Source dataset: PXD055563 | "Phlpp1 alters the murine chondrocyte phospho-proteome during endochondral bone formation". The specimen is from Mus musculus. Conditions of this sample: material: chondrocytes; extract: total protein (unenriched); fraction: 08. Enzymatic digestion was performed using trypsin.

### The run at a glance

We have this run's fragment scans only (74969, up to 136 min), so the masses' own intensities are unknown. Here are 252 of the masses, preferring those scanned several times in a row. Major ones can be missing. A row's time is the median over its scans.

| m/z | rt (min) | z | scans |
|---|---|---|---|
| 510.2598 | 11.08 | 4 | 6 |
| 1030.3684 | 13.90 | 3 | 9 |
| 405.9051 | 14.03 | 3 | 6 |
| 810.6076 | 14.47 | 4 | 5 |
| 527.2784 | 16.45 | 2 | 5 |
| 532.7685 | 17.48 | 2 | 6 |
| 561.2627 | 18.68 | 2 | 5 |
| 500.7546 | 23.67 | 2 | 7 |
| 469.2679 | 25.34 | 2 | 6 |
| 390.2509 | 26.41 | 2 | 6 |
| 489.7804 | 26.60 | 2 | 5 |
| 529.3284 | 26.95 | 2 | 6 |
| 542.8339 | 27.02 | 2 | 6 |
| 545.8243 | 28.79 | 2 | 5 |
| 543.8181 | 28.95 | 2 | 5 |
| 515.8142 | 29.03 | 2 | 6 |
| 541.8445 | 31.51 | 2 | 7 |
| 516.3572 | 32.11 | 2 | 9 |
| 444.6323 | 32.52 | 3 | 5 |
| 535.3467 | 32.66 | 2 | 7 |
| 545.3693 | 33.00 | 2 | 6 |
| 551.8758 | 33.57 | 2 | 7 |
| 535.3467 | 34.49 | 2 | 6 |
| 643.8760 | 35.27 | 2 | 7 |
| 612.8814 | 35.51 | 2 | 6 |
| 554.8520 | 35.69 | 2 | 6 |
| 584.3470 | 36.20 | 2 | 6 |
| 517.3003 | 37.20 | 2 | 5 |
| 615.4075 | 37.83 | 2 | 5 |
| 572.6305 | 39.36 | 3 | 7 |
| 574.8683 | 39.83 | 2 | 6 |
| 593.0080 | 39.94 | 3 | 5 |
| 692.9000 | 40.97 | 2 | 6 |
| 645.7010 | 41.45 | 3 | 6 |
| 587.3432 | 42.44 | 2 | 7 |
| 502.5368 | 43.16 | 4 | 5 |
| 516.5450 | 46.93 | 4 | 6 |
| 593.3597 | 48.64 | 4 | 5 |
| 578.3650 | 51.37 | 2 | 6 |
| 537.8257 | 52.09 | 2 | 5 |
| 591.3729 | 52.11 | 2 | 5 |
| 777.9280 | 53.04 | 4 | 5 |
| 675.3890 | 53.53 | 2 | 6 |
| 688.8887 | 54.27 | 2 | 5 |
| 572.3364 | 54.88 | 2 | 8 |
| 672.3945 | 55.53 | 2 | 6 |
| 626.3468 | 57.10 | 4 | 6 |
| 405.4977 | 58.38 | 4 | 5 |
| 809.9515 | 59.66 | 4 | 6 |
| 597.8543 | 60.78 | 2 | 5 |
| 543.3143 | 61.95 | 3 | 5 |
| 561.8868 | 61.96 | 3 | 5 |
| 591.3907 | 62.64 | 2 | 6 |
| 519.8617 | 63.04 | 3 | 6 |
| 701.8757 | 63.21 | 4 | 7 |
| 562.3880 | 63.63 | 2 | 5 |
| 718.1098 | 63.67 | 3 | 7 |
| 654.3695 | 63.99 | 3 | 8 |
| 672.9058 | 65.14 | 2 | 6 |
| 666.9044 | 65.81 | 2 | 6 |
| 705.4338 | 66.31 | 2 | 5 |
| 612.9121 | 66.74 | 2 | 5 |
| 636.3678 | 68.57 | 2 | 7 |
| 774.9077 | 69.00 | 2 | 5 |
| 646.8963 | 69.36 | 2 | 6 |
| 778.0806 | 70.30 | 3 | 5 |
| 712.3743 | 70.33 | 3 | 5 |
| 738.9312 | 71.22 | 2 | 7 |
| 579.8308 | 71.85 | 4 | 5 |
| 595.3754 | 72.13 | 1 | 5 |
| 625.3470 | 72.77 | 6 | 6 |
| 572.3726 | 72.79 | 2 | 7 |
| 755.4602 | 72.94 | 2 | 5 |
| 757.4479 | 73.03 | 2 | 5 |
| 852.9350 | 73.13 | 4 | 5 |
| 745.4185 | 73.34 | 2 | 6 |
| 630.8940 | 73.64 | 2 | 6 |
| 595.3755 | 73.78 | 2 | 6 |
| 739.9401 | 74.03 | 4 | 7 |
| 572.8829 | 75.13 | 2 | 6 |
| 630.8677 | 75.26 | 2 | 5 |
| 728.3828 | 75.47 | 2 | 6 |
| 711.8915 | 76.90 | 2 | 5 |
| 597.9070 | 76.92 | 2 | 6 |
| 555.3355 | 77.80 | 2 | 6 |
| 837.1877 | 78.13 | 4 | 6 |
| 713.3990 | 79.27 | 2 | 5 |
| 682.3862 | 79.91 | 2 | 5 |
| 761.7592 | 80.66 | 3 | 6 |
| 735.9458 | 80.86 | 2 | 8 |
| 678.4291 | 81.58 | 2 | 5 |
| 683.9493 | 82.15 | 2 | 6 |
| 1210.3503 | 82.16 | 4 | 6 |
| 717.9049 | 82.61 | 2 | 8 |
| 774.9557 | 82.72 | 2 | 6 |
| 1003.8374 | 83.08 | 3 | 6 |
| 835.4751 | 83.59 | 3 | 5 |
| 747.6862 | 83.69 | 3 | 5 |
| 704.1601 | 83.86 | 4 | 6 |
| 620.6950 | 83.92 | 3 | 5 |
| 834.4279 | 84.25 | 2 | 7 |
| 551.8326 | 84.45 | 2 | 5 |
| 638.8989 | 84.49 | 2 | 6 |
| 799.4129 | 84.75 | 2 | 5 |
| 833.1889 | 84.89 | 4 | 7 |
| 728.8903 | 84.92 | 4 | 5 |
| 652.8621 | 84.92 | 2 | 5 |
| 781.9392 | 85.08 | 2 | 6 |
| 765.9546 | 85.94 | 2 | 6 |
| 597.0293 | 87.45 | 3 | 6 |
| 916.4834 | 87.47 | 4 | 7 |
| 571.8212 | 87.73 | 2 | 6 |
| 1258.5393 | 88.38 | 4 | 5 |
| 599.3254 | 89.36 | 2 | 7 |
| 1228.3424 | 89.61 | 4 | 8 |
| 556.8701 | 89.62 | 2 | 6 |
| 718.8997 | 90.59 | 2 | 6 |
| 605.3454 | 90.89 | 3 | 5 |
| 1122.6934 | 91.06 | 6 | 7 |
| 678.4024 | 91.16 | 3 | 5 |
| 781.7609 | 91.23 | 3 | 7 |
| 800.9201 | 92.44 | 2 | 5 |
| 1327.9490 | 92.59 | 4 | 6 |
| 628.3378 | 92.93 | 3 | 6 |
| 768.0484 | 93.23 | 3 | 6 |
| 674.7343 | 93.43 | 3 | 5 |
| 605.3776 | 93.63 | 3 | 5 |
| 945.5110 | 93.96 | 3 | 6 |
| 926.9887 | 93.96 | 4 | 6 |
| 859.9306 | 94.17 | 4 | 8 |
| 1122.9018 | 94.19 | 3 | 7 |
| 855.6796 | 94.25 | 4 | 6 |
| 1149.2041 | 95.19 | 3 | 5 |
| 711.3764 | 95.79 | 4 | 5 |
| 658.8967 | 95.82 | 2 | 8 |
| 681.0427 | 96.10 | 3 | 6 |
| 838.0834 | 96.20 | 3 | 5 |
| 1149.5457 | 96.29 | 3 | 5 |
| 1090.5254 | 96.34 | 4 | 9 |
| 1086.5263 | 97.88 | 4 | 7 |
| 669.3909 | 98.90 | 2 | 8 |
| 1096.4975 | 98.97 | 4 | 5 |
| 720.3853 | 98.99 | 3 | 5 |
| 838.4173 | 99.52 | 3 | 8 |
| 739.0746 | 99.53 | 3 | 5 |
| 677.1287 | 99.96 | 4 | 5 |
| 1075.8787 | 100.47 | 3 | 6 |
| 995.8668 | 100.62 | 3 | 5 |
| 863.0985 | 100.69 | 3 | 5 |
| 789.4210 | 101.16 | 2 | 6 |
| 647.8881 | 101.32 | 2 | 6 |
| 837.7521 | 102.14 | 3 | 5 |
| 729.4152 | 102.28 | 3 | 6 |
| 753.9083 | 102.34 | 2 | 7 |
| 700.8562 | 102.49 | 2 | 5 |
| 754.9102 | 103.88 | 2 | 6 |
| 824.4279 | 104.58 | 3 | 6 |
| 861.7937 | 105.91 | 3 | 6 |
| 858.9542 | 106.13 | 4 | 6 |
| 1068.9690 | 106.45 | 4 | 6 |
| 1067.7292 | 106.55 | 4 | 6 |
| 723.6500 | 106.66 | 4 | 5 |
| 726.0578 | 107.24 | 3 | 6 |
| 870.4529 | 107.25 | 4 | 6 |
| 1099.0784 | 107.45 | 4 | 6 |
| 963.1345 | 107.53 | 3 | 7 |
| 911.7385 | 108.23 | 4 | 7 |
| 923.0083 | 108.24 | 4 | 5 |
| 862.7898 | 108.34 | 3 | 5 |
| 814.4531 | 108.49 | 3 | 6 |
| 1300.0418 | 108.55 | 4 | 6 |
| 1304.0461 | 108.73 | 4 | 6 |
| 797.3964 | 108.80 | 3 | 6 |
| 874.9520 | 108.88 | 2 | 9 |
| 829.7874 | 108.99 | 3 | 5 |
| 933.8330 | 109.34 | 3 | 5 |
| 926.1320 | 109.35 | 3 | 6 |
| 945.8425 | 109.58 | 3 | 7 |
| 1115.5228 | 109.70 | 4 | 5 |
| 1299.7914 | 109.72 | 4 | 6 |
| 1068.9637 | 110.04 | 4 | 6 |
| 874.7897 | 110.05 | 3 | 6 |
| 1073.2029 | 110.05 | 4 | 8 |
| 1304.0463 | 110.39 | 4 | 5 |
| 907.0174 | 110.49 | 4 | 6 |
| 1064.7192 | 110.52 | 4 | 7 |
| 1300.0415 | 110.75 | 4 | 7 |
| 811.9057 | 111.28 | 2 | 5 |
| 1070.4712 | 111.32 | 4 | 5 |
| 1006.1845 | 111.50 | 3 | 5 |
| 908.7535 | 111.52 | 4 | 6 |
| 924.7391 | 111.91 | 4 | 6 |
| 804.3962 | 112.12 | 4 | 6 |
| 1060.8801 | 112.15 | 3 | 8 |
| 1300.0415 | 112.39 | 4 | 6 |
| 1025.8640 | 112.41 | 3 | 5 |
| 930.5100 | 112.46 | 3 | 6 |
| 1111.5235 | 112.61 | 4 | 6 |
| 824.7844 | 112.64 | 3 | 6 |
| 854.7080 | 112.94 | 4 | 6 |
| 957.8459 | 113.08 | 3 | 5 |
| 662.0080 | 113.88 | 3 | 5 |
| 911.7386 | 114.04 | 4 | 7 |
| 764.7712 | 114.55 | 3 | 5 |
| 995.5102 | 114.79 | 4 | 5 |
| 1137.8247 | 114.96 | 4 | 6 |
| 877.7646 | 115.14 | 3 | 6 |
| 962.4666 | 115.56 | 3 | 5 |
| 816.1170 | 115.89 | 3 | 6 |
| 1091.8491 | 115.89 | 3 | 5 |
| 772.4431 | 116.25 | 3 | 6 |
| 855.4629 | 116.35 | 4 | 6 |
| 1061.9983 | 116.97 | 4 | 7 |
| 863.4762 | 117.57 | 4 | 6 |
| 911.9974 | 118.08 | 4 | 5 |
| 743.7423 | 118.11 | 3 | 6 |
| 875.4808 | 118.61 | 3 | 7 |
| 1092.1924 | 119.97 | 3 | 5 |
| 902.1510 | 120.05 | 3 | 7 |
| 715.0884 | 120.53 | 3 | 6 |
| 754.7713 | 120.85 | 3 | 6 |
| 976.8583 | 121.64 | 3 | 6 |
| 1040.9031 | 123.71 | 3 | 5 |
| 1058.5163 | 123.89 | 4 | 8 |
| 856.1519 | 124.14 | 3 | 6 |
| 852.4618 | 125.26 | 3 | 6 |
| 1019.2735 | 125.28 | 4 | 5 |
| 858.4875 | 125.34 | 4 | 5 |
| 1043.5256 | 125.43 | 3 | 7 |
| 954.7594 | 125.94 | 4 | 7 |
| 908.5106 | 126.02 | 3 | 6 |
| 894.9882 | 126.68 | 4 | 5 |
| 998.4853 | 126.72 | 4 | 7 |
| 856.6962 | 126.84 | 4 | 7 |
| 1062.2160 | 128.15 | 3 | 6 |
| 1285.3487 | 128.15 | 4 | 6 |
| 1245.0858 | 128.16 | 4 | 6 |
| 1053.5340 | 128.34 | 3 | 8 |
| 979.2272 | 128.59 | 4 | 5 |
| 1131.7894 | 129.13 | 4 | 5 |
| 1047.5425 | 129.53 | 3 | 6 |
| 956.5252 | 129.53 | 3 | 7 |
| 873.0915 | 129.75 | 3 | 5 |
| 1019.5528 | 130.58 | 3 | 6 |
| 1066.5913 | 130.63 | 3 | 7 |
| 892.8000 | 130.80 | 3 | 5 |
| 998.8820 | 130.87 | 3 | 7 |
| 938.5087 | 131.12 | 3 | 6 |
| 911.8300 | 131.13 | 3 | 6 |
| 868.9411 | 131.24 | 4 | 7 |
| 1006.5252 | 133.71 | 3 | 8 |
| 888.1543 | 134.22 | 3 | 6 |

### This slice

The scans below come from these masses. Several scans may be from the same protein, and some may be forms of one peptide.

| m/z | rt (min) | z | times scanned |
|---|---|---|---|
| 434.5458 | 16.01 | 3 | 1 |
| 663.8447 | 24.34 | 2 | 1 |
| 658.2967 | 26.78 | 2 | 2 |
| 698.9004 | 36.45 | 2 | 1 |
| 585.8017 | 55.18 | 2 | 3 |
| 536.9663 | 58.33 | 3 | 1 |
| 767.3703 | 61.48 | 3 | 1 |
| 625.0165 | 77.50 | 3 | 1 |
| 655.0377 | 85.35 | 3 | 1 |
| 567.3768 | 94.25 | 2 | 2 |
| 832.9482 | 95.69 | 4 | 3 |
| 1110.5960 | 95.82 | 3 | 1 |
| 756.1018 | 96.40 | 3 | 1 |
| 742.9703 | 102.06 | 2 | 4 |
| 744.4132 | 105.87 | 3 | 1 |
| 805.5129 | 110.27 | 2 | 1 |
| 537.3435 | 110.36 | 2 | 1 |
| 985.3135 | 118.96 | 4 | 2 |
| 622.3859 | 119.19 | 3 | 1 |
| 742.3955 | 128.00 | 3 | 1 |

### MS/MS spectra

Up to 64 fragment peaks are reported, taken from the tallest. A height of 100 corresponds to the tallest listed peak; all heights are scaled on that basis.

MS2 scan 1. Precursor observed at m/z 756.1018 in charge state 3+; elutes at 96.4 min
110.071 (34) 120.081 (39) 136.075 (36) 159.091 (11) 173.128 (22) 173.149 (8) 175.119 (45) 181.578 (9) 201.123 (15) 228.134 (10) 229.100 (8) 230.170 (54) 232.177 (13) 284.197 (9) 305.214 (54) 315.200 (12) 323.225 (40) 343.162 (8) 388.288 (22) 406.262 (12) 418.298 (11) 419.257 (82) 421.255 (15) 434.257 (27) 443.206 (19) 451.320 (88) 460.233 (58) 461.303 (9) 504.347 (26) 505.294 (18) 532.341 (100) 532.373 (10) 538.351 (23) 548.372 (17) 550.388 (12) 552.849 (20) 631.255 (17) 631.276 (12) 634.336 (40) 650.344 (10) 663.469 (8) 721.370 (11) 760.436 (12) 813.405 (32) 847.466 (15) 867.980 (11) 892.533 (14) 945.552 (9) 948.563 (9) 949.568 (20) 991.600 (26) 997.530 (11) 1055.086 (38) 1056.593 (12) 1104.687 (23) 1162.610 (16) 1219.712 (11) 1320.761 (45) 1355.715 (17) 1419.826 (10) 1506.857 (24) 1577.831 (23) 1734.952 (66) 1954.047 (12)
Matches: {"[TMTpro]-NLPMSVTDIVK[TMTpro]PGMR": 0.99}
From: DnaJ homolog subfamily B member 4 (Dnajb4, Q9D832)
Marked peaks: b2 = 532.341, b1 = 419.257, y13 = 1734.952, y4 = 460.233, whole tag = 305.214, y1 = 175.119, y9 = 1320.761, y6 = 991.600, a2 = 504.347, y11 = 1506.857, y7 = 1104.687, internal VT-CO = 173.128, y7++ = 552.849, y4-NH3 = 443.206, b8 = 1162.610, b5 = 847.466, internal VT = 201.123, y5 = 892.533, internal PMSVTD = 631.276, b4 = 760.436, y13++ = 867.980, y8 = 1219.712, y10 = 1419.826, internal PM = 229.100

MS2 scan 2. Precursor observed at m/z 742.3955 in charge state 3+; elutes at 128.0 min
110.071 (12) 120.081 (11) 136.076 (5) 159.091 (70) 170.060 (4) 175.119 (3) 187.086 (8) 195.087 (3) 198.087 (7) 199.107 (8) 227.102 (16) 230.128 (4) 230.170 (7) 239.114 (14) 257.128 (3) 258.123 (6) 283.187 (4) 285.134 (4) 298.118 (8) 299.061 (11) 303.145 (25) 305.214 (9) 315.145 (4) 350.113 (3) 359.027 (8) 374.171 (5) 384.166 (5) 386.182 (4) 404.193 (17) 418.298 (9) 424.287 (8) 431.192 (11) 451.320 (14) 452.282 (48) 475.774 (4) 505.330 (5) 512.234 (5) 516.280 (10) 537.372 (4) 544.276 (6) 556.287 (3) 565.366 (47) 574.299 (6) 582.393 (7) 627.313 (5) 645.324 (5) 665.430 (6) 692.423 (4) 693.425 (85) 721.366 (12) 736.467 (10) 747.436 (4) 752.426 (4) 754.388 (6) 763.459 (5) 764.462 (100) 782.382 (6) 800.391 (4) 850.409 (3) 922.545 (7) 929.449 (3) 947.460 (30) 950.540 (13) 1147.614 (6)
Matches: {"[TMTpro]-FIQAWQSLPEFGITHF": 0.99}
From: Fermitin family homolog 2 (Fermt2, Q8CIB5)
Marked peaks: b4 = 764.462, b3 = 693.425, immonium W = 159.091, b1 = 452.282, b2 = 565.366, y8 = 947.460, y2 = 303.145, y3 = 404.193, internal PE = 227.102, internal TH = 239.114, b5 = 950.540, y6 = 721.366, immonium H = 110.071, immonium F = 120.081, internal PEFG = 431.192, a4 = 736.467, whole tag = 305.214, internal PE-CO = 199.107, a1 = 424.287, a5 = 922.545, a3 = 665.430, internal PEFGI = 544.276, y5 = 574.299, b7-H2O = 1147.614, internal AW = 258.123, internal PEF = 374.171, internal PEFGIT = 645.324, internal AW-CO = 230.128, b4-NH3 = 747.436, a2 = 537.372, y3-H2O = 386.182, y2-H2O = 285.134, internal WQ = 315.145, y8-H2O = 929.449, y5-H2O = 556.287, y7 = 850.409

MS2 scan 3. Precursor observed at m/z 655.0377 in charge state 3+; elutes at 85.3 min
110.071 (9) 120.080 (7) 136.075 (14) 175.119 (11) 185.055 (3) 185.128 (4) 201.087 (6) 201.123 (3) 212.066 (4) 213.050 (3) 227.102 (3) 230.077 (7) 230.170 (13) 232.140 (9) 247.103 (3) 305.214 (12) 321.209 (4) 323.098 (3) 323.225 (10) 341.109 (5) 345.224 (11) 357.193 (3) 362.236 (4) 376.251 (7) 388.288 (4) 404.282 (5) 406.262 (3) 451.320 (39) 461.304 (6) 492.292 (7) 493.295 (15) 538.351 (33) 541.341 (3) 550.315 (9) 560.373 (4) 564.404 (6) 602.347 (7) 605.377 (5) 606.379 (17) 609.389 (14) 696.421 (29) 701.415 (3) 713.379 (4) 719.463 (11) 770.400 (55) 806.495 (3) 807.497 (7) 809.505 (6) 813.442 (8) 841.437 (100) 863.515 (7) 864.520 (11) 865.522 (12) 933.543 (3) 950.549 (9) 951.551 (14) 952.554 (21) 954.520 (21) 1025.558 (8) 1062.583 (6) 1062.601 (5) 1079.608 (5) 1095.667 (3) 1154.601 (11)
Matches: {"[TMTpro]-TGSYGALAEISASK[TMTpro]": 0.99}
From: Protein phosphatase 1 regulatory subunit 12A (Ppp1r12a, Q9DBR7)
Marked peaks: b6 = 841.437, b5 = 770.400, y1 = 451.320, y2 = 538.351, y4 = 696.421, b7 = 954.520, y3 = 609.389, immonium Y = 136.075, whole tag = 305.214, b9 = 1154.601, b3 = 550.315, b8 = 1025.558, a6 = 813.442, internal AE = 201.087, y5 = 809.505, b4 = 713.379, internal AL = 185.128, b1 = 406.262, internal IS = 201.123

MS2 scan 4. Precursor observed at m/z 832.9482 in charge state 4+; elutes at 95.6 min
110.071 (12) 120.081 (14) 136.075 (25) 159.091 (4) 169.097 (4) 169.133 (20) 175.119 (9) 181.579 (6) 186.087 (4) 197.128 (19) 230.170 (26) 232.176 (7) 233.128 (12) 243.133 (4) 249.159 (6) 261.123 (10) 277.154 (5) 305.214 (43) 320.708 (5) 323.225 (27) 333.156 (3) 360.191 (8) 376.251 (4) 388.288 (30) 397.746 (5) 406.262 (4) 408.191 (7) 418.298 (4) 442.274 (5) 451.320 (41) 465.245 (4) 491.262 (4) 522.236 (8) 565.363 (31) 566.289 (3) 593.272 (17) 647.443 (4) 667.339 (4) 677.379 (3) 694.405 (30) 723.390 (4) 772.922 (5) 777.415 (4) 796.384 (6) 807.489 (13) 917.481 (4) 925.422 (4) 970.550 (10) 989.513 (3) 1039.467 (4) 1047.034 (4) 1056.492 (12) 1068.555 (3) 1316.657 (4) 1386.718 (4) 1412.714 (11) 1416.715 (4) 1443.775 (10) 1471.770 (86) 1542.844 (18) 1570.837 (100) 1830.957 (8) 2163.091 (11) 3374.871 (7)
Matches: {"[TMTpro]-C[Carbamidomethyl]TTEENK[TMTpro]VPYFNAPVYLENK[TMTpro]": 0.99}
From: H/ACA ribonucleoprotein complex subunit 1 (Gar1, Q9CY66)
Marked peaks: b8 = 1570.837, b7 = 1471.770, whole tag = 305.214, y1 = 451.320, y2 = 565.363, y3 = 694.405, immonium Y = 136.075, internal VP-CO = 169.133, internal VP = 197.128, a8 = 1542.844, internal PYFNA = 593.272, immonium F = 120.081, y4 = 807.489, internal PY-CO = 233.128, b13 = 2163.091, y5 = 970.550, internal PY = 261.123, a7 = 1443.775, b10 = 1830.957, internal PYFN = 522.236, internal VPY = 360.191, internal PYF = 408.191, internal YL-CO = 249.159, b4 = 796.384, internal YL = 277.154, b3 = 667.339, b5 = 925.422, b1 = 465.245, b8-NH3++ = 777.415, internal NA = 186.087, internal LE = 243.133, b6 = 1039.467, internal AP = 169.097, b11++ = 989.513, y3-NH3 = 677.379, internal FNA = 333.156, b2 = 566.289

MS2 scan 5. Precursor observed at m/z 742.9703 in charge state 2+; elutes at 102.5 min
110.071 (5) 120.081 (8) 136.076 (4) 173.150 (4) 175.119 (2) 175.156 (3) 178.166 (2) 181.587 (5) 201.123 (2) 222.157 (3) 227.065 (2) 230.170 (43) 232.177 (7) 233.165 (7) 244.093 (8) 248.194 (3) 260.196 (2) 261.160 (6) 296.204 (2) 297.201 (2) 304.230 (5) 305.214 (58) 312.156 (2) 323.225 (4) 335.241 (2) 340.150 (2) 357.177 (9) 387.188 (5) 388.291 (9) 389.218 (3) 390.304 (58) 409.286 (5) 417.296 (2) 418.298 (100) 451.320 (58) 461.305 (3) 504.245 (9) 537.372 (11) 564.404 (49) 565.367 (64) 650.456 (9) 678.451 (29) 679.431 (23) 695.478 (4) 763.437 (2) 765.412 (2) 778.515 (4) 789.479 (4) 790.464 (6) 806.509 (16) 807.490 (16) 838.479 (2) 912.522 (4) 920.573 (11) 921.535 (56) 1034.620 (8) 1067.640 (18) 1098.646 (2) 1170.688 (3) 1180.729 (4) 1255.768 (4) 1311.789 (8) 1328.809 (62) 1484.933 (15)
Matches: {"[TMTpro]-IFLQDIK[TMTpro]": 0.99}
From: Ferritin heavy chain (Fth1, P09528)
Marked peaks: b1 = 418.298, b2 = 565.367, whole tag = 305.214, a1 = 390.304, y1 = 451.320, b5 = 921.535, y2 = 564.404, b3 = 678.451, y3 = 679.431, y6 = 1067.640, b4 = 806.509, y4 = 807.490, precursor = 1484.933, a2 = 537.372, y5 = 920.573, internal FLQD = 504.245, internal LQD = 357.177, a3 = 650.456, internal QD = 244.093, b6 = 1034.620, immonium F = 120.081, internal FL-CO = 233.165, internal FL = 261.160, y4-NH3 = 790.464, a4 = 778.515, b4-NH3 = 789.479, internal FLQ = 389.218

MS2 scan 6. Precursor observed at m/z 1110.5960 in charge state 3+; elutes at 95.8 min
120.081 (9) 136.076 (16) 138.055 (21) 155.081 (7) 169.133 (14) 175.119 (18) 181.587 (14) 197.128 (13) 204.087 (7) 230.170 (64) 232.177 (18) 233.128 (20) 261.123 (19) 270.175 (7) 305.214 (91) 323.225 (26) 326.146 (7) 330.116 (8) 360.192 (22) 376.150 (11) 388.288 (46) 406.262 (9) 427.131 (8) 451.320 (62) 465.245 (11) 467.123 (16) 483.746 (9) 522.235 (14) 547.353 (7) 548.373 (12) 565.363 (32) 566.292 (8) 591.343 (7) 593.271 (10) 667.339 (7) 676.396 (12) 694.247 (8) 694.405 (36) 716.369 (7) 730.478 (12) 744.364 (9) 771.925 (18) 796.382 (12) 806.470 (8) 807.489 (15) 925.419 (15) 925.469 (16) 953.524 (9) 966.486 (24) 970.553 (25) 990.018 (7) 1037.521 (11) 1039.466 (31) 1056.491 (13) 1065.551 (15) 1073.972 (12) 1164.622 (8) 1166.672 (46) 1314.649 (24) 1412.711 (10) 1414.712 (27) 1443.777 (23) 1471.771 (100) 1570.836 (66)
Matches: {"[TMTpro]-C[Carbamidomethyl]TTEENK[TMTpro]VPYFNAPVYLENK[TMTpro] isolated at M+1": 0.99}
From: H/ACA ribonucleoprotein complex subunit 1 (Gar1, Q9CY66)
Marked peaks: b7 = 1471.771, whole tag = 305.214, b8 = 1570.836, y1 = 451.320, y7 = 1166.672, y3 = 694.405, y2 = 565.363, b6 = 1039.466, y5 = 970.553, a7 = 1443.777, internal VPY = 360.192, internal PY-CO = 233.128, internal PY = 261.123, immonium Y = 136.076, b5 = 925.419, y4 = 807.489, internal PYFN = 522.235, internal VP-CO = 169.133, internal VP = 197.128, y3-H2O = 676.396, b4 = 796.382, b1 = 465.245, b12-H2O++ = 1037.521, internal PYFNA = 593.271, immonium F = 120.081, y5-NH3 = 953.524, b2 = 566.292, b3 = 667.339, y2-H2O = 547.353

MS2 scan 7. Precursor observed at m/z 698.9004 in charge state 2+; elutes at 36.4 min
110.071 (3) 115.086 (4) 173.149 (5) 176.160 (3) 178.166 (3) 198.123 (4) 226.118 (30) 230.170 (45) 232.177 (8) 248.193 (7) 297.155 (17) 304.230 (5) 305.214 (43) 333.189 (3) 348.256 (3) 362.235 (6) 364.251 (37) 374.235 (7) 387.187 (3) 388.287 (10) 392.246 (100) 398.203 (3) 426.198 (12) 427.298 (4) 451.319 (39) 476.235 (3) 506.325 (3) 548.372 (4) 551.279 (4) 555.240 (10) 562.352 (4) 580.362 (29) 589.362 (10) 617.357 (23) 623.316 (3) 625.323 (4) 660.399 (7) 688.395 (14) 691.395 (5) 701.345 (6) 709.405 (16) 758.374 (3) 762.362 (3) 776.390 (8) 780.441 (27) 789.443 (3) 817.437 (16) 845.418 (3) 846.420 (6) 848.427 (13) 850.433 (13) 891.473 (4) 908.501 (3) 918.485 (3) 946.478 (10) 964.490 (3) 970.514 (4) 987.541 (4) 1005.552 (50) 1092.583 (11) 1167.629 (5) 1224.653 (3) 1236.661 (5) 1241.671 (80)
Matches: {"[TMTpro]-SPQAEEK[TMTpro]": 0.99}
From: DnaJ homolog subfamily B member 4 (Dnajb4, Q9D832)
Marked peaks: b1 = 392.246, y6 = 1005.552, whole tag = 305.214, y1 = 451.319, a1 = 364.251, internal PQ = 226.118, y2 = 580.362, y4 = 780.441, b3 = 617.357, internal PQA = 297.155, y3 = 709.405, b5 = 817.437, b4 = 688.395, internal PQAE = 426.198, a3 = 589.362, internal PQAEE = 555.240, b6 = 946.478, a4 = 660.399, y3-H2O = 691.395, internal PQ-CO = 198.123, y2-H2O = 562.352, y6-H2O = 987.541, y5-NH3 = 891.473, y5 = 908.501, a5 = 789.443, a6 = 918.485

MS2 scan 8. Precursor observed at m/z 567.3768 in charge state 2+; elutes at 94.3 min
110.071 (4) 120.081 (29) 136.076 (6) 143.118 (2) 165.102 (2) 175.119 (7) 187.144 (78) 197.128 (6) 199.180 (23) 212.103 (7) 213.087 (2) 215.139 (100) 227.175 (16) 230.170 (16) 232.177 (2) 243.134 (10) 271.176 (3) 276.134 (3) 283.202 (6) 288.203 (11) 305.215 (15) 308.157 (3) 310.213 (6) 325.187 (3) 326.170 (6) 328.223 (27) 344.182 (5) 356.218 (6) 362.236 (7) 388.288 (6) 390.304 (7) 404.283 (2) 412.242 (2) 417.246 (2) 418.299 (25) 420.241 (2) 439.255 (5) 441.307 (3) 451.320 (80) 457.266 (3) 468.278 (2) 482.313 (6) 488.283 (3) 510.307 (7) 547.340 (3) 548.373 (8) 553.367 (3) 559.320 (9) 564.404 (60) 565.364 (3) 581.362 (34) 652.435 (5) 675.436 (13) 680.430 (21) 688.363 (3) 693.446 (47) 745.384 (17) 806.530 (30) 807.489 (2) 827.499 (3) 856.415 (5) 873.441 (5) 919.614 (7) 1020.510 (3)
Matches: {"ILTIEIK[TMTpro]": 0.90, "ILTIELK[TMTpro]": 0.10}
From: DnaJ homolog subfamily B member 4 (Dnajb4, Q9D832)
Marked peaks for the first candidate: y1 = 451.320, y2 = 564.404, y3 = 693.446, y4 = 806.530, b3 = 328.223, a2 = 199.180, b2 = 227.175, whole tag = 305.215, y3-H2O = 675.436, internal IEI = 356.218, internal TIE-H2O = 326.170, b3-H2O = 310.213, internal TIE = 344.182, internal LTIE = 457.266, b4 = 441.307

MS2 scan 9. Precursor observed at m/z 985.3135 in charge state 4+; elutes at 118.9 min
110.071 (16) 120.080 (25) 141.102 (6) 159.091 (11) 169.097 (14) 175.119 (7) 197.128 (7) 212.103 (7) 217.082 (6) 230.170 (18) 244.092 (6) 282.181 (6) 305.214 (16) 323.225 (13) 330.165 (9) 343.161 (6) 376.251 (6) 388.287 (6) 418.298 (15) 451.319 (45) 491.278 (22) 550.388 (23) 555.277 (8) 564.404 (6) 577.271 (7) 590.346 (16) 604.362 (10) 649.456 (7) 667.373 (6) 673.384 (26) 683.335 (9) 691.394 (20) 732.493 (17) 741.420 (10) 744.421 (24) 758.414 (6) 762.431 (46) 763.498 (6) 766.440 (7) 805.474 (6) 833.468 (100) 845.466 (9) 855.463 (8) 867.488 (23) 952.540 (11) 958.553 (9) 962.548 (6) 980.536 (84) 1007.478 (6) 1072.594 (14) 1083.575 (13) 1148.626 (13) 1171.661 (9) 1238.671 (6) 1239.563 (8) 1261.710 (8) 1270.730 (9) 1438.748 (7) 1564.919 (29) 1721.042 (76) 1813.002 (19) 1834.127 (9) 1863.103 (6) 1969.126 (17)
Matches: {"[TMTpro]-ADVTAAFPALGTDQISELIPGK[TMTpro]EELNVVK[TMTpro]": 0.99}
From: Eukaryotic translation initiation factor 2D (Eif2d, Q61211)
Marked peaks: b6 = 833.468, b7 = 980.536, y10 = 1721.042, b5 = 762.431, y1 = 451.319, b4-H2O = 673.384, immonium F = 120.080, b5-H2O = 744.421, y2 = 550.388, b2 = 491.278, b4 = 691.394, whole tag = 305.214, b3 = 590.346, internal PA = 169.097, b9 = 1148.626, a7 = 952.540, y11 = 1834.127, internal PGK[TMTpro]EE = 845.466, internal PGK[TMTpro]EEL = 958.553, internal ISE = 330.165, internal PALGTD = 555.277, b10 = 1261.710, y3 = 649.456, internal PA-CO = 141.102, y4 = 763.498, internal PAL = 282.181, internal DQ = 244.092, internal TD = 217.082, a6 = 805.474, b1 = 376.251

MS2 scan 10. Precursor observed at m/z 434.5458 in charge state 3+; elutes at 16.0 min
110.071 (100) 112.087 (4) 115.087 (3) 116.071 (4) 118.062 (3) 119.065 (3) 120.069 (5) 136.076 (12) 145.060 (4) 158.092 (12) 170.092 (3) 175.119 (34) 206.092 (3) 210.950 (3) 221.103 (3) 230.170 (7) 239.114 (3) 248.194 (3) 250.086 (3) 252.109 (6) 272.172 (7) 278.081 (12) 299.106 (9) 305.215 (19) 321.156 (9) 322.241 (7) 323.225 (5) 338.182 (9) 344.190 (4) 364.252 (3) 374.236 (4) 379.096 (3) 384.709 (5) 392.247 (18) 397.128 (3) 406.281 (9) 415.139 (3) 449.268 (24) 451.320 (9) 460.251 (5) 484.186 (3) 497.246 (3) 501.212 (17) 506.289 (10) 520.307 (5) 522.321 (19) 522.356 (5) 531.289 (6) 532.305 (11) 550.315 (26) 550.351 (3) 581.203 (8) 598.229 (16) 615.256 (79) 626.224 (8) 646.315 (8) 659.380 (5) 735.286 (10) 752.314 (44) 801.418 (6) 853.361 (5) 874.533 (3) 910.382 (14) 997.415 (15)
Matches: {"[TMTpro]-SGTHNM[Dioxidation]YR": 0.90}
From: Large ribosomal subunit protein eL20 (Rpl18a, P62717)
Marked peaks: immonium H = 110.071, y4 = 615.256, y5 = 752.314, y1 = 175.119, b3 = 550.315, b2 = 449.268, whole tag = 305.215, a3 = 522.321, b1 = 392.247, y3 = 501.212, y4-NH3 = 598.229, y7 = 910.382, immonium Y = 136.076, internal NM[Dioxidation] = 278.081, y1-NH3 = 158.092, b3-H2O = 532.305, y5-NH3 = 735.286, y2-NH3 = 321.156, y2 = 338.182, internal HN = 252.109, b5 = 801.418, y6 = 853.361, b4++ = 344.190, immonium R-NH3 = 112.087, y3-NH3 = 484.186, internal NM[Dioxidation]-CO = 250.086, a1 = 364.252, internal TH = 239.114, internal HNM[Dioxidation] = 415.139, internal TH-H2O = 221.103

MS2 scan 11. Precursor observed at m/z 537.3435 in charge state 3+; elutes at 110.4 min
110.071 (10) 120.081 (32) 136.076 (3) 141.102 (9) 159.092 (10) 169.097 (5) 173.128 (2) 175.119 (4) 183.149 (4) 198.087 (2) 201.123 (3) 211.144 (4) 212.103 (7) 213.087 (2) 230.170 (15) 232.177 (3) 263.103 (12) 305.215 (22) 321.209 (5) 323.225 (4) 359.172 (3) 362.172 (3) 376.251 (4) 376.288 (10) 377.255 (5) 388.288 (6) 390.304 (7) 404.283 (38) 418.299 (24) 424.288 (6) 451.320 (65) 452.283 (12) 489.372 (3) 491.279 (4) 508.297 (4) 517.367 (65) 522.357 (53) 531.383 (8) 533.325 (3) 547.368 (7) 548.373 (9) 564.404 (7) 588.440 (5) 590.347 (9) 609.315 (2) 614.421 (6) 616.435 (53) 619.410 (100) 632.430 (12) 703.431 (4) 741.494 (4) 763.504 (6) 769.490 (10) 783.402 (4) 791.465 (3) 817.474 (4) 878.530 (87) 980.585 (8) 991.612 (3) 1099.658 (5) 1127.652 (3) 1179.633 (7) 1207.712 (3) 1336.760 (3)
Matches: {"[TMTpro]-VLVFDIPAK[TMTpro]": 0.99}
From: WD repeat-containing protein 54 (Wdr54, Q9R0D8)
Marked peaks: y3 = 619.410, b5 = 878.530, b2 = 517.367, y1 = 451.320, y2 = 522.357, b3 = 616.435, b1 = 404.283, immonium F = 120.081, whole tag = 305.215, internal FD = 263.103, a1 = 376.288, internal PA-CO = 141.102, b4 = 763.504, internal PA = 169.097, a3 = 588.440, internal IP-CO = 183.149, internal IP = 211.144, a2 = 489.372, internal VFD = 362.172, b6 = 991.612

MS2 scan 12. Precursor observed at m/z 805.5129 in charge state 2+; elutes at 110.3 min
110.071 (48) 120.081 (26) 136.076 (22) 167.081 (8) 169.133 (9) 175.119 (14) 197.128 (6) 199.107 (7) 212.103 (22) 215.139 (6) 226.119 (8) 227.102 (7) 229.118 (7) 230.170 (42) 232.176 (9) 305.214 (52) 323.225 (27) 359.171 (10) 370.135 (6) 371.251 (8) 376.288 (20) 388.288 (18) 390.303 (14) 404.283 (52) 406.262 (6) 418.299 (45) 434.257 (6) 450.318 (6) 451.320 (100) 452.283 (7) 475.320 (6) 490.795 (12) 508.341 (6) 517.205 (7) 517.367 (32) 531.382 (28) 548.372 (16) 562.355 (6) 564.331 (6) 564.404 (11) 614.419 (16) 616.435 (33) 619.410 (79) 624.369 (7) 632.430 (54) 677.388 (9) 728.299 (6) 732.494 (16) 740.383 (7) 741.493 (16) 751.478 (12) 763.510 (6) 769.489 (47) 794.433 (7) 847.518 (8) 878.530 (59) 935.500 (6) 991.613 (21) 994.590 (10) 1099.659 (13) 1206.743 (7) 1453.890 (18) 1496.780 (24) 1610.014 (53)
The same neutral mass as scan 11, at another charge and at about the same time. Shared peaks include that scan's b1, b2, b3, b4, b5, b6, y1 and y3.
Matches: {"[TMTpro]-VLVFDIPAK[TMTpro]": 0.99}
From: WD repeat-containing protein 54 (Wdr54, Q9R0D8)
Marked peaks: y1 = 451.320, y3 = 619.410, b5 = 878.530, precursor = 1610.014, whole tag = 305.214, b1 = 404.283, b3 = 616.435, b2 = 517.367, immonium F = 120.081, b6 = 991.613, a1 = 376.288, y4 = 732.494, y6 = 994.590, y5 = 847.518, y8 = 1206.743, b4 = 763.510

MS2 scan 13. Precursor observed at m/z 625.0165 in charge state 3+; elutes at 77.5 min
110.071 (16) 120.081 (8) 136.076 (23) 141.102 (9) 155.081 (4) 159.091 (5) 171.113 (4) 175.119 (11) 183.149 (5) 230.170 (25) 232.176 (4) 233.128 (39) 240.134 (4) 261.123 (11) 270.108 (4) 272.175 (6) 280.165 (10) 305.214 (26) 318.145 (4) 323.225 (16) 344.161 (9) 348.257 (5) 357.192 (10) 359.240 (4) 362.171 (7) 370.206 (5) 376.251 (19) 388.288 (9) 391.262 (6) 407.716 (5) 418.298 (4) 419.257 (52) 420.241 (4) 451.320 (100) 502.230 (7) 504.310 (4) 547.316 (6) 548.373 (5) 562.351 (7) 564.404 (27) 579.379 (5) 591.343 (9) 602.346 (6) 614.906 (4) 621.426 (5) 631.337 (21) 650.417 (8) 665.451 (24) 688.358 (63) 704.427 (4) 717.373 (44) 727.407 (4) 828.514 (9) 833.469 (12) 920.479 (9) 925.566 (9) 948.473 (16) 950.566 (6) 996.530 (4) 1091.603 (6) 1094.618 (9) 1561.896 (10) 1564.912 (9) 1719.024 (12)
Matches: {"[TMTpro]-NPN[Deamidated]GPYPYTLK[TMTpro]": 0.90}
From: Heterogeneous nuclear ribonucleoprotein L (Hnrnpl, Q8R081)
Marked peaks: y1 = 451.320, b4 = 688.358, b1 = 419.257, internal PY-CO = 233.128, y2 = 564.404, whole tag = 305.214, y3 = 665.451, immonium Y = 136.076, b3 = 631.337, b6 = 948.473, internal PY = 261.123, a6 = 920.479, y5 = 925.566, y4 = 828.514, internal PYT-H2O = 344.161, internal PYT = 362.171, a1 = 391.262, internal PN[Deamidated]G = 270.108, internal GP = 155.081, internal GPY = 318.145

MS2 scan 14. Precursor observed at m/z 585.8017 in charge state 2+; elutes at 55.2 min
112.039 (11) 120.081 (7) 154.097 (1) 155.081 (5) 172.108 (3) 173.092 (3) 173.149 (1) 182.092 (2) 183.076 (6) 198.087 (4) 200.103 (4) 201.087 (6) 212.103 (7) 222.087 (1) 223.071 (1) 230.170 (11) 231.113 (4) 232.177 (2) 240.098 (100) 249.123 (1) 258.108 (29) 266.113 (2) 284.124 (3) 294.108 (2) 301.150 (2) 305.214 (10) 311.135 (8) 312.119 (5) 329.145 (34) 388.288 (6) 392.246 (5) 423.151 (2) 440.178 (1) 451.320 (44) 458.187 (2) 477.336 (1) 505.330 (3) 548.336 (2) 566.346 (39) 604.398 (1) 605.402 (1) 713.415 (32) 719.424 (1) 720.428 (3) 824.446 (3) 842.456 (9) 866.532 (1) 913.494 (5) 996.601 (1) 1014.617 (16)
Matches: {"[Acetyl]-SQAEFDK[TMTpro]": 0.99}
From: Acyl-CoA-binding protein (Dbi, P31786)
Marked peaks: b2-H2O = 240.098, y1 = 451.320, y2 = 566.346, b3 = 329.145, y3 = 713.415, b2 = 258.108, whole tag = 305.214, y4 = 842.456, b3-H2O = 311.135, immonium F = 120.081, internal AE = 201.087, internal AE-H2O = 183.076, b3-NH3 = 312.119, y5 = 913.494, internal QA = 200.103, y4-H2O = 824.446, internal AE-CO = 173.092, internal QA-CO = 172.108, b4 = 458.187, a3 = 301.150, y2-H2O = 548.336, b4-H2O = 440.178

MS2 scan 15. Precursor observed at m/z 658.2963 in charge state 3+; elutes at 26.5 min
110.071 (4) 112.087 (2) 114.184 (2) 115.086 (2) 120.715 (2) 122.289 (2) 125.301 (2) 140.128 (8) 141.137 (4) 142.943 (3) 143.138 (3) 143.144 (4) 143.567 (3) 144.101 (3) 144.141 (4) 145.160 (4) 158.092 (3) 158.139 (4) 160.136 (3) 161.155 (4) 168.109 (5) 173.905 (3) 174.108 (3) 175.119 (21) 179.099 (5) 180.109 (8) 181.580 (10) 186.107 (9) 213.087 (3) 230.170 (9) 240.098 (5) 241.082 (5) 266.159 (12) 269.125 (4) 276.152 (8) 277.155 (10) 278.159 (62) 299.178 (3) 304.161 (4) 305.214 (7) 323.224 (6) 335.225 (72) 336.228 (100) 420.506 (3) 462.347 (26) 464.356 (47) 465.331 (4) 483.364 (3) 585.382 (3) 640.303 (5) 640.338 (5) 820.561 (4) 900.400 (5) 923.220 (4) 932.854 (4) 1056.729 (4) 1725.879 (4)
Matches: unassigned

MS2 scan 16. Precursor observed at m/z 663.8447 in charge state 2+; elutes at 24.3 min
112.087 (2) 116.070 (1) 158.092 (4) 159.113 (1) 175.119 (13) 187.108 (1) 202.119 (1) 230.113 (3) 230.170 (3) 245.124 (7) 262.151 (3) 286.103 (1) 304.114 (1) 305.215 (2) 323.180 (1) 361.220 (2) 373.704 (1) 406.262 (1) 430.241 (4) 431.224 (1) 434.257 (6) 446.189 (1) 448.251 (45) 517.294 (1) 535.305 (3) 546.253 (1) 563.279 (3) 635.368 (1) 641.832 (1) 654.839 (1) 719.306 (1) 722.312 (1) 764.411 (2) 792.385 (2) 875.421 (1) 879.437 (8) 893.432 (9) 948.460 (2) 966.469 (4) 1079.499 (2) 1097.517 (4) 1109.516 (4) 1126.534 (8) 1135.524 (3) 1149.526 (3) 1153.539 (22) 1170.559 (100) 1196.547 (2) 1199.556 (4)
Matches: {"[TMTpro]-ETQTDSVSR": 0.99}
From: Protein phosphatase 1 regulatory subunit 12A (Ppp1r12a, Q9DBR7)
Marked peaks: y4 = 448.251, y1 = 175.119, y8 = 893.432, b5 = 879.437, y2-NH3 = 245.124, b1 = 434.257, y4-H2O = 430.241, y1-NH3 = 158.092, b6 = 966.469, y2 = 262.151, b2 = 535.305, internal TQ = 230.113, y5 = 563.279, y7 = 792.385, b6-H2O = 948.460, y3 = 361.220, b4 = 764.411, whole tag = 305.215, immonium R-NH3 = 112.087, a1 = 406.262, y8-H2O = 875.421, internal SV = 187.108, y5-NH3 = 546.253, internal SV-CO = 159.113, internal TQ-CO = 202.119, internal TDS = 304.114, y4-NH3 = 431.224, b2-H2O = 517.294, internal TQTD = 446.189, internal TDS-H2O = 286.103, a3 = 635.368, precursor-H2O++ = 654.839

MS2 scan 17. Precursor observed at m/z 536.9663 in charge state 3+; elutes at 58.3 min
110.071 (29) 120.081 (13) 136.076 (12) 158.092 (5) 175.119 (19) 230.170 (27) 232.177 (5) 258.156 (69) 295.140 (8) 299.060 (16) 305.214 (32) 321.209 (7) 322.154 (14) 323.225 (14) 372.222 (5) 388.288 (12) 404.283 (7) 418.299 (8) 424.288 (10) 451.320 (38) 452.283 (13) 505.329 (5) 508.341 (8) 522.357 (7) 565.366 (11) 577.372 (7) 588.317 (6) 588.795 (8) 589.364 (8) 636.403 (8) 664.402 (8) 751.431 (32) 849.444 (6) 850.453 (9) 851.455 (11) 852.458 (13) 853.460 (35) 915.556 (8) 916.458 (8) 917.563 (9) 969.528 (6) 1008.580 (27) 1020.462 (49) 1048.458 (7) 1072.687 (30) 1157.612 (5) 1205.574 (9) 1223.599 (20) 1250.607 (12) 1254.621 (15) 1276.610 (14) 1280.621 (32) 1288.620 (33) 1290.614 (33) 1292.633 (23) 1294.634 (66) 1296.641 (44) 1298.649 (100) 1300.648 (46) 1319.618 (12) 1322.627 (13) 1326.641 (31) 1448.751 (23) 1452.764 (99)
Matches: {"[TMTpro]-FSTPEQAAK[TMTpro] and a sodium ion in place of a proton (+21.982 Da), position not fixed by the fragments": 0.40, "other": 0.60}
From: Heterogeneous nuclear ribonucleoprotein L (Hnrnpl, Q8R081), if the peptide is right
Marked peaks: y1 = 451.320, whole tag = 305.214, b1 = 452.283, immonium F = 120.081, a1 = 424.288, y2 = 522.357, y6 = 969.528, y2-NH3 = 505.329, y8 = 1157.612

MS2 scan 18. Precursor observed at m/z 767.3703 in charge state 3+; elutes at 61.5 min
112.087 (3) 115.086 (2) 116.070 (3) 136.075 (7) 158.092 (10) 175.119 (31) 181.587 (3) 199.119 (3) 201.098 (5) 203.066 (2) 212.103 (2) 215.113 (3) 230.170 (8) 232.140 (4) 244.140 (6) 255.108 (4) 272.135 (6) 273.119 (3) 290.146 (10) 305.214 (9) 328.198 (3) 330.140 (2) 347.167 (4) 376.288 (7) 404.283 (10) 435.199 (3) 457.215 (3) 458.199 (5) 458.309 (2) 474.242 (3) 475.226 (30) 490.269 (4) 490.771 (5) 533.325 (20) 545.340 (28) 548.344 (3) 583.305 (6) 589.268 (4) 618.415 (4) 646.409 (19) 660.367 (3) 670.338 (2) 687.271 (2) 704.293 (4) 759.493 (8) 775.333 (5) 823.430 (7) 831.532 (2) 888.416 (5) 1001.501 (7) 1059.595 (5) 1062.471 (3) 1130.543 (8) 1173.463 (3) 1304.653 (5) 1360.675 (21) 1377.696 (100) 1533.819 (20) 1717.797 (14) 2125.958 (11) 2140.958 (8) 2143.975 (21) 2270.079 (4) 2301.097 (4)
Matches: {"[TMTpro]-YDSSSTSSSDRYDSLLGR": 0.99}
From: Protein phosphatase 1 regulatory subunit 12A (Ppp1r12a, Q9DBR7)
Marked peaks: y1 = 175.119, y5 = 545.340, y16 = 1717.797, y1-NH3 = 158.092, whole tag = 305.214, immonium Y = 136.075, y7 = 823.430, b2 = 583.305, y8++ isotope = 490.771, y8++ = 490.269, y2 = 232.140, y3-NH3 = 328.198, y6 = 660.367, immonium R-NH3 = 112.087, y2-NH3 = 215.113, internal DRY = 435.199, y4 = 458.309, b3 = 670.338

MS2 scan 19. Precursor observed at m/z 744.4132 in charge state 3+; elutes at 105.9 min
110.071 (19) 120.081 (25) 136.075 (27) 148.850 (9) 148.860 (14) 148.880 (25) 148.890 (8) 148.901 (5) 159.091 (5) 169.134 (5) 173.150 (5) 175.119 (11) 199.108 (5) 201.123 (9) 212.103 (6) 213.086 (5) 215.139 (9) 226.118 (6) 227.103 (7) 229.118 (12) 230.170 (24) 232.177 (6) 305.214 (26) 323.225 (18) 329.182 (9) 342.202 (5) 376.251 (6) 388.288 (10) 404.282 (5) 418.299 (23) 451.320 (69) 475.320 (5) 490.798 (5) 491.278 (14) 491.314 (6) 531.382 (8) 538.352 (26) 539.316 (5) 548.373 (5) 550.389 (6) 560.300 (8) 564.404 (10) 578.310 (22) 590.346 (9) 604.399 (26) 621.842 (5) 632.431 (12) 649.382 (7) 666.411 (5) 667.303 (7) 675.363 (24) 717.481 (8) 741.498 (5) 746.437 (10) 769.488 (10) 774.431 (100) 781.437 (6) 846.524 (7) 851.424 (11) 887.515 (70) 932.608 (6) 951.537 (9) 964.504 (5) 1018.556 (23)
Matches: {"[TMTpro]-ADSPVLMVYGLDQSK[TMTpro]": 0.99}
From: Heterogeneous nuclear ribonucleoprotein L (Hnrnpl, Q8R081)
Marked peaks: b5 = 774.431, b6 = 887.515, y1 = 451.320, immonium Y = 136.075, whole tag = 305.214, y2 = 538.352, b4 = 675.363, b7 = 1018.556, b3 = 578.310, b2 = 491.278, internal LD = 229.118, a5 = 746.437, y6 = 951.537, internal LD-CO = 201.123, b3-H2O = 560.300, y3-NH3 = 649.382, y4 = 781.437, b1 = 376.251, y3 = 666.411

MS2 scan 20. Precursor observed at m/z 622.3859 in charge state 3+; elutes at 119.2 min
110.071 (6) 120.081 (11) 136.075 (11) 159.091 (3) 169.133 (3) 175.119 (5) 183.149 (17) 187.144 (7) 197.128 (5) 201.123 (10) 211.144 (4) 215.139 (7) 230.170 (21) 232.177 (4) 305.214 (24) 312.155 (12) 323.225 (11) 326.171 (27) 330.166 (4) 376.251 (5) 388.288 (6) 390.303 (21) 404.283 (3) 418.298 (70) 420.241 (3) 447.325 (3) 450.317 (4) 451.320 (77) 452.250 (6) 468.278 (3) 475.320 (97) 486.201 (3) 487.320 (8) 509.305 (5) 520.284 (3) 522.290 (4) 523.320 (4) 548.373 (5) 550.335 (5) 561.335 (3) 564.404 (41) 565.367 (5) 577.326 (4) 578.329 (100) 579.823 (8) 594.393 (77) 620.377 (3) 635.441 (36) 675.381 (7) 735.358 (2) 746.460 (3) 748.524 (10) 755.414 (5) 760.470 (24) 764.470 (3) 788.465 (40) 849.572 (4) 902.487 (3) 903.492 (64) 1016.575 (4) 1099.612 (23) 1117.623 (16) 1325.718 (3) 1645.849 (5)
Matches: {"[TMTpro]-LC[Carbamidomethyl]PIDITLALK[TMTpro]": 0.99}
From: Eukaryotic translation initiation factor 2D (Eif2d, Q61211)
Marked peaks: b2 = 578.329, y1 = 451.320, b1 = 418.298, b5 = 903.492, y2 = 564.404, b4 = 788.465, y3 = 635.441, internal PID = 326.171, whole tag = 305.214, a4 = 760.470, b7-H2O = 1099.612, a1 = 390.303, internal PI-CO = 183.149, b7 = 1117.623, internal DIT-H2O = 312.155, y4 = 748.524, internal IT = 215.139, b3 = 675.381, internal IT-CO = 187.144, internal IT-H2O = 197.128, a2 = 550.335, internal PI = 211.144, internal DIT = 330.166, b6 = 1016.575, y5 = 849.572, internal C[Carbamidomethyl]PID = 486.201

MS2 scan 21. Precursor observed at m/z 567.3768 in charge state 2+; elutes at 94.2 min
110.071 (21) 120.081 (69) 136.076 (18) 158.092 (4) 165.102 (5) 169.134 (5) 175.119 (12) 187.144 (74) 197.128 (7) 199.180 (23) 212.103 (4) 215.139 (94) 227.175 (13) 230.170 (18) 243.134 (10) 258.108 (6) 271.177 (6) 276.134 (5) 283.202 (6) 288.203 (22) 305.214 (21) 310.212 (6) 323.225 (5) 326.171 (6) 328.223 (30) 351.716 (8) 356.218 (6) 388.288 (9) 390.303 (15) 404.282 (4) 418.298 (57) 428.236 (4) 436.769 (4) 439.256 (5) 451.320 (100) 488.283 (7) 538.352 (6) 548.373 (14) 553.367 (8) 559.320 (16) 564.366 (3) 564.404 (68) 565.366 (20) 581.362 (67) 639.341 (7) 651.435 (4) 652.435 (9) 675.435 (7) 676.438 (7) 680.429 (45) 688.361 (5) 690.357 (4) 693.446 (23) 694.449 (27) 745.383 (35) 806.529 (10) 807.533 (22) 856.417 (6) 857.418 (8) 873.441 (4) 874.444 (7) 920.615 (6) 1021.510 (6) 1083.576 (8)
The same precursor as scan 8 and at about the same time. Recurring here: that scan's b2, b3, y1, y2, y3 and y4.
Matches: {"ILTIEIK[TMTpro]": 0.90, "ILTIELK[TMTpro]": 0.10}
From: DnaJ homolog subfamily B member 4 (Dnajb4, Q9D832)
Marked peaks for the first candidate: y1 = 451.320, y2 = 564.404, b3 = 328.223, y3 = 693.446, a2 = 199.180, whole tag = 305.214, b2 = 227.175, y4 = 806.529, y3-H2O = 675.435, b3-H2O = 310.212, internal IEI = 356.218

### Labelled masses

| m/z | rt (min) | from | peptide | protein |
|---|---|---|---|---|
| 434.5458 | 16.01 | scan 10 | [TMTpro]-SGTHNM[Dioxidation]YR | Rpl18a |
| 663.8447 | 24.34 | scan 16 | [TMTpro]-ETQTDSVSR | Ppp1r12a |
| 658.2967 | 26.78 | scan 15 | not assigned | - |
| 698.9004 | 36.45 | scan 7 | [TMTpro]-SPQAEEK[TMTpro] | Dnajb4 |
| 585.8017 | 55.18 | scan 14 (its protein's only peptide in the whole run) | [Acetyl]-SQAEFDK[TMTpro] | Dbi (rests on one peptide) |
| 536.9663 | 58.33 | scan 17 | [TMTpro]-FSTPEQAAK[TMTpro], carrying a sodium ion in place of a proton (+21.982 Da) at an undetermined site (only a guess) | Hnrnpl, if the peptide is right |
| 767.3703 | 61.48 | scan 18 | [TMTpro]-YDSSSTSSSDRYDSLLGR | Ppp1r12a |
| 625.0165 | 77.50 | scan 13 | [TMTpro]-NPN[Deamidated]GPYPYTLK[TMTpro] | Hnrnpl |
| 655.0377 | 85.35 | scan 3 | [TMTpro]-TGSYGALAEISASK[TMTpro] | Ppp1r12a |
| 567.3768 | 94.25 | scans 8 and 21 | ILTIEIK[TMTpro] | Dnajb4 |
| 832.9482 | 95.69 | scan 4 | [TMTpro]-C[Carbamidomethyl]TTEENK[TMTpro]VPYFNAPVYLENK[TMTpro] | Gar1 |
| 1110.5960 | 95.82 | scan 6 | [TMTpro]-C[Carbamidomethyl]TTEENK[TMTpro]VPYFNAPVYLENK[TMTpro] isolated at M+1 | Gar1 |
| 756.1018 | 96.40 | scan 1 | [TMTpro]-NLPMSVTDIVK[TMTpro]PGMR | Dnajb4 |
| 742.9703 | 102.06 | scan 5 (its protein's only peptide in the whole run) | [TMTpro]-IFLQDIK[TMTpro] | Fth1 (rests on one peptide) |
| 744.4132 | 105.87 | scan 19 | [TMTpro]-ADSPVLMVYGLDQSK[TMTpro] | Hnrnpl |
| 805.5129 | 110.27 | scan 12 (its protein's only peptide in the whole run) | [TMTpro]-VLVFDIPAK[TMTpro] | Wdr54 (rests on one peptide) |
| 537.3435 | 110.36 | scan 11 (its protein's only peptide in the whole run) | [TMTpro]-VLVFDIPAK[TMTpro] | Wdr54 (rests on one peptide) |
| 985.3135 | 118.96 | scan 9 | [TMTpro]-ADVTAAFPALGTDQISELIPGK[TMTpro]EELNVVK[TMTpro] | Eif2d |
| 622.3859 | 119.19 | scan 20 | [TMTpro]-LC[Carbamidomethyl]PIDITLALK[TMTpro] | Eif2d |
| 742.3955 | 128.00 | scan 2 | [TMTpro]-FIQAWQSLPEFGITHF | Fermt2 |

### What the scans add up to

- Scans 1, 7, 8 and 21: 3 peptides of DnaJ homolog subfamily B member 4 (Dnajb4, Q9D832). These scans cover residues 38-44, 199-205 and 276-290 of its 337 residues.
- Scans 3, 16 and 18: 3 peptides of Protein phosphatase 1 regulatory subunit 12A (Ppp1r12a, Q9DBR7). These scans cover residues 443-456 and 880-906 of its 1029 residues.
- Scans 9 and 20: 2 peptides of Eukaryotic translation initiation factor 2D (Eif2d, Q61211). These scans cover residues 24-52 and 475-485 of its 570 residues.
- Scans 13 and 19: 2 peptides of Heterogeneous nuclear ribonucleoprotein L (Hnrnpl, Q8R081). These scans cover residues 376-390 and 566-576 of its 586 residues. Scan 17 may belong here too.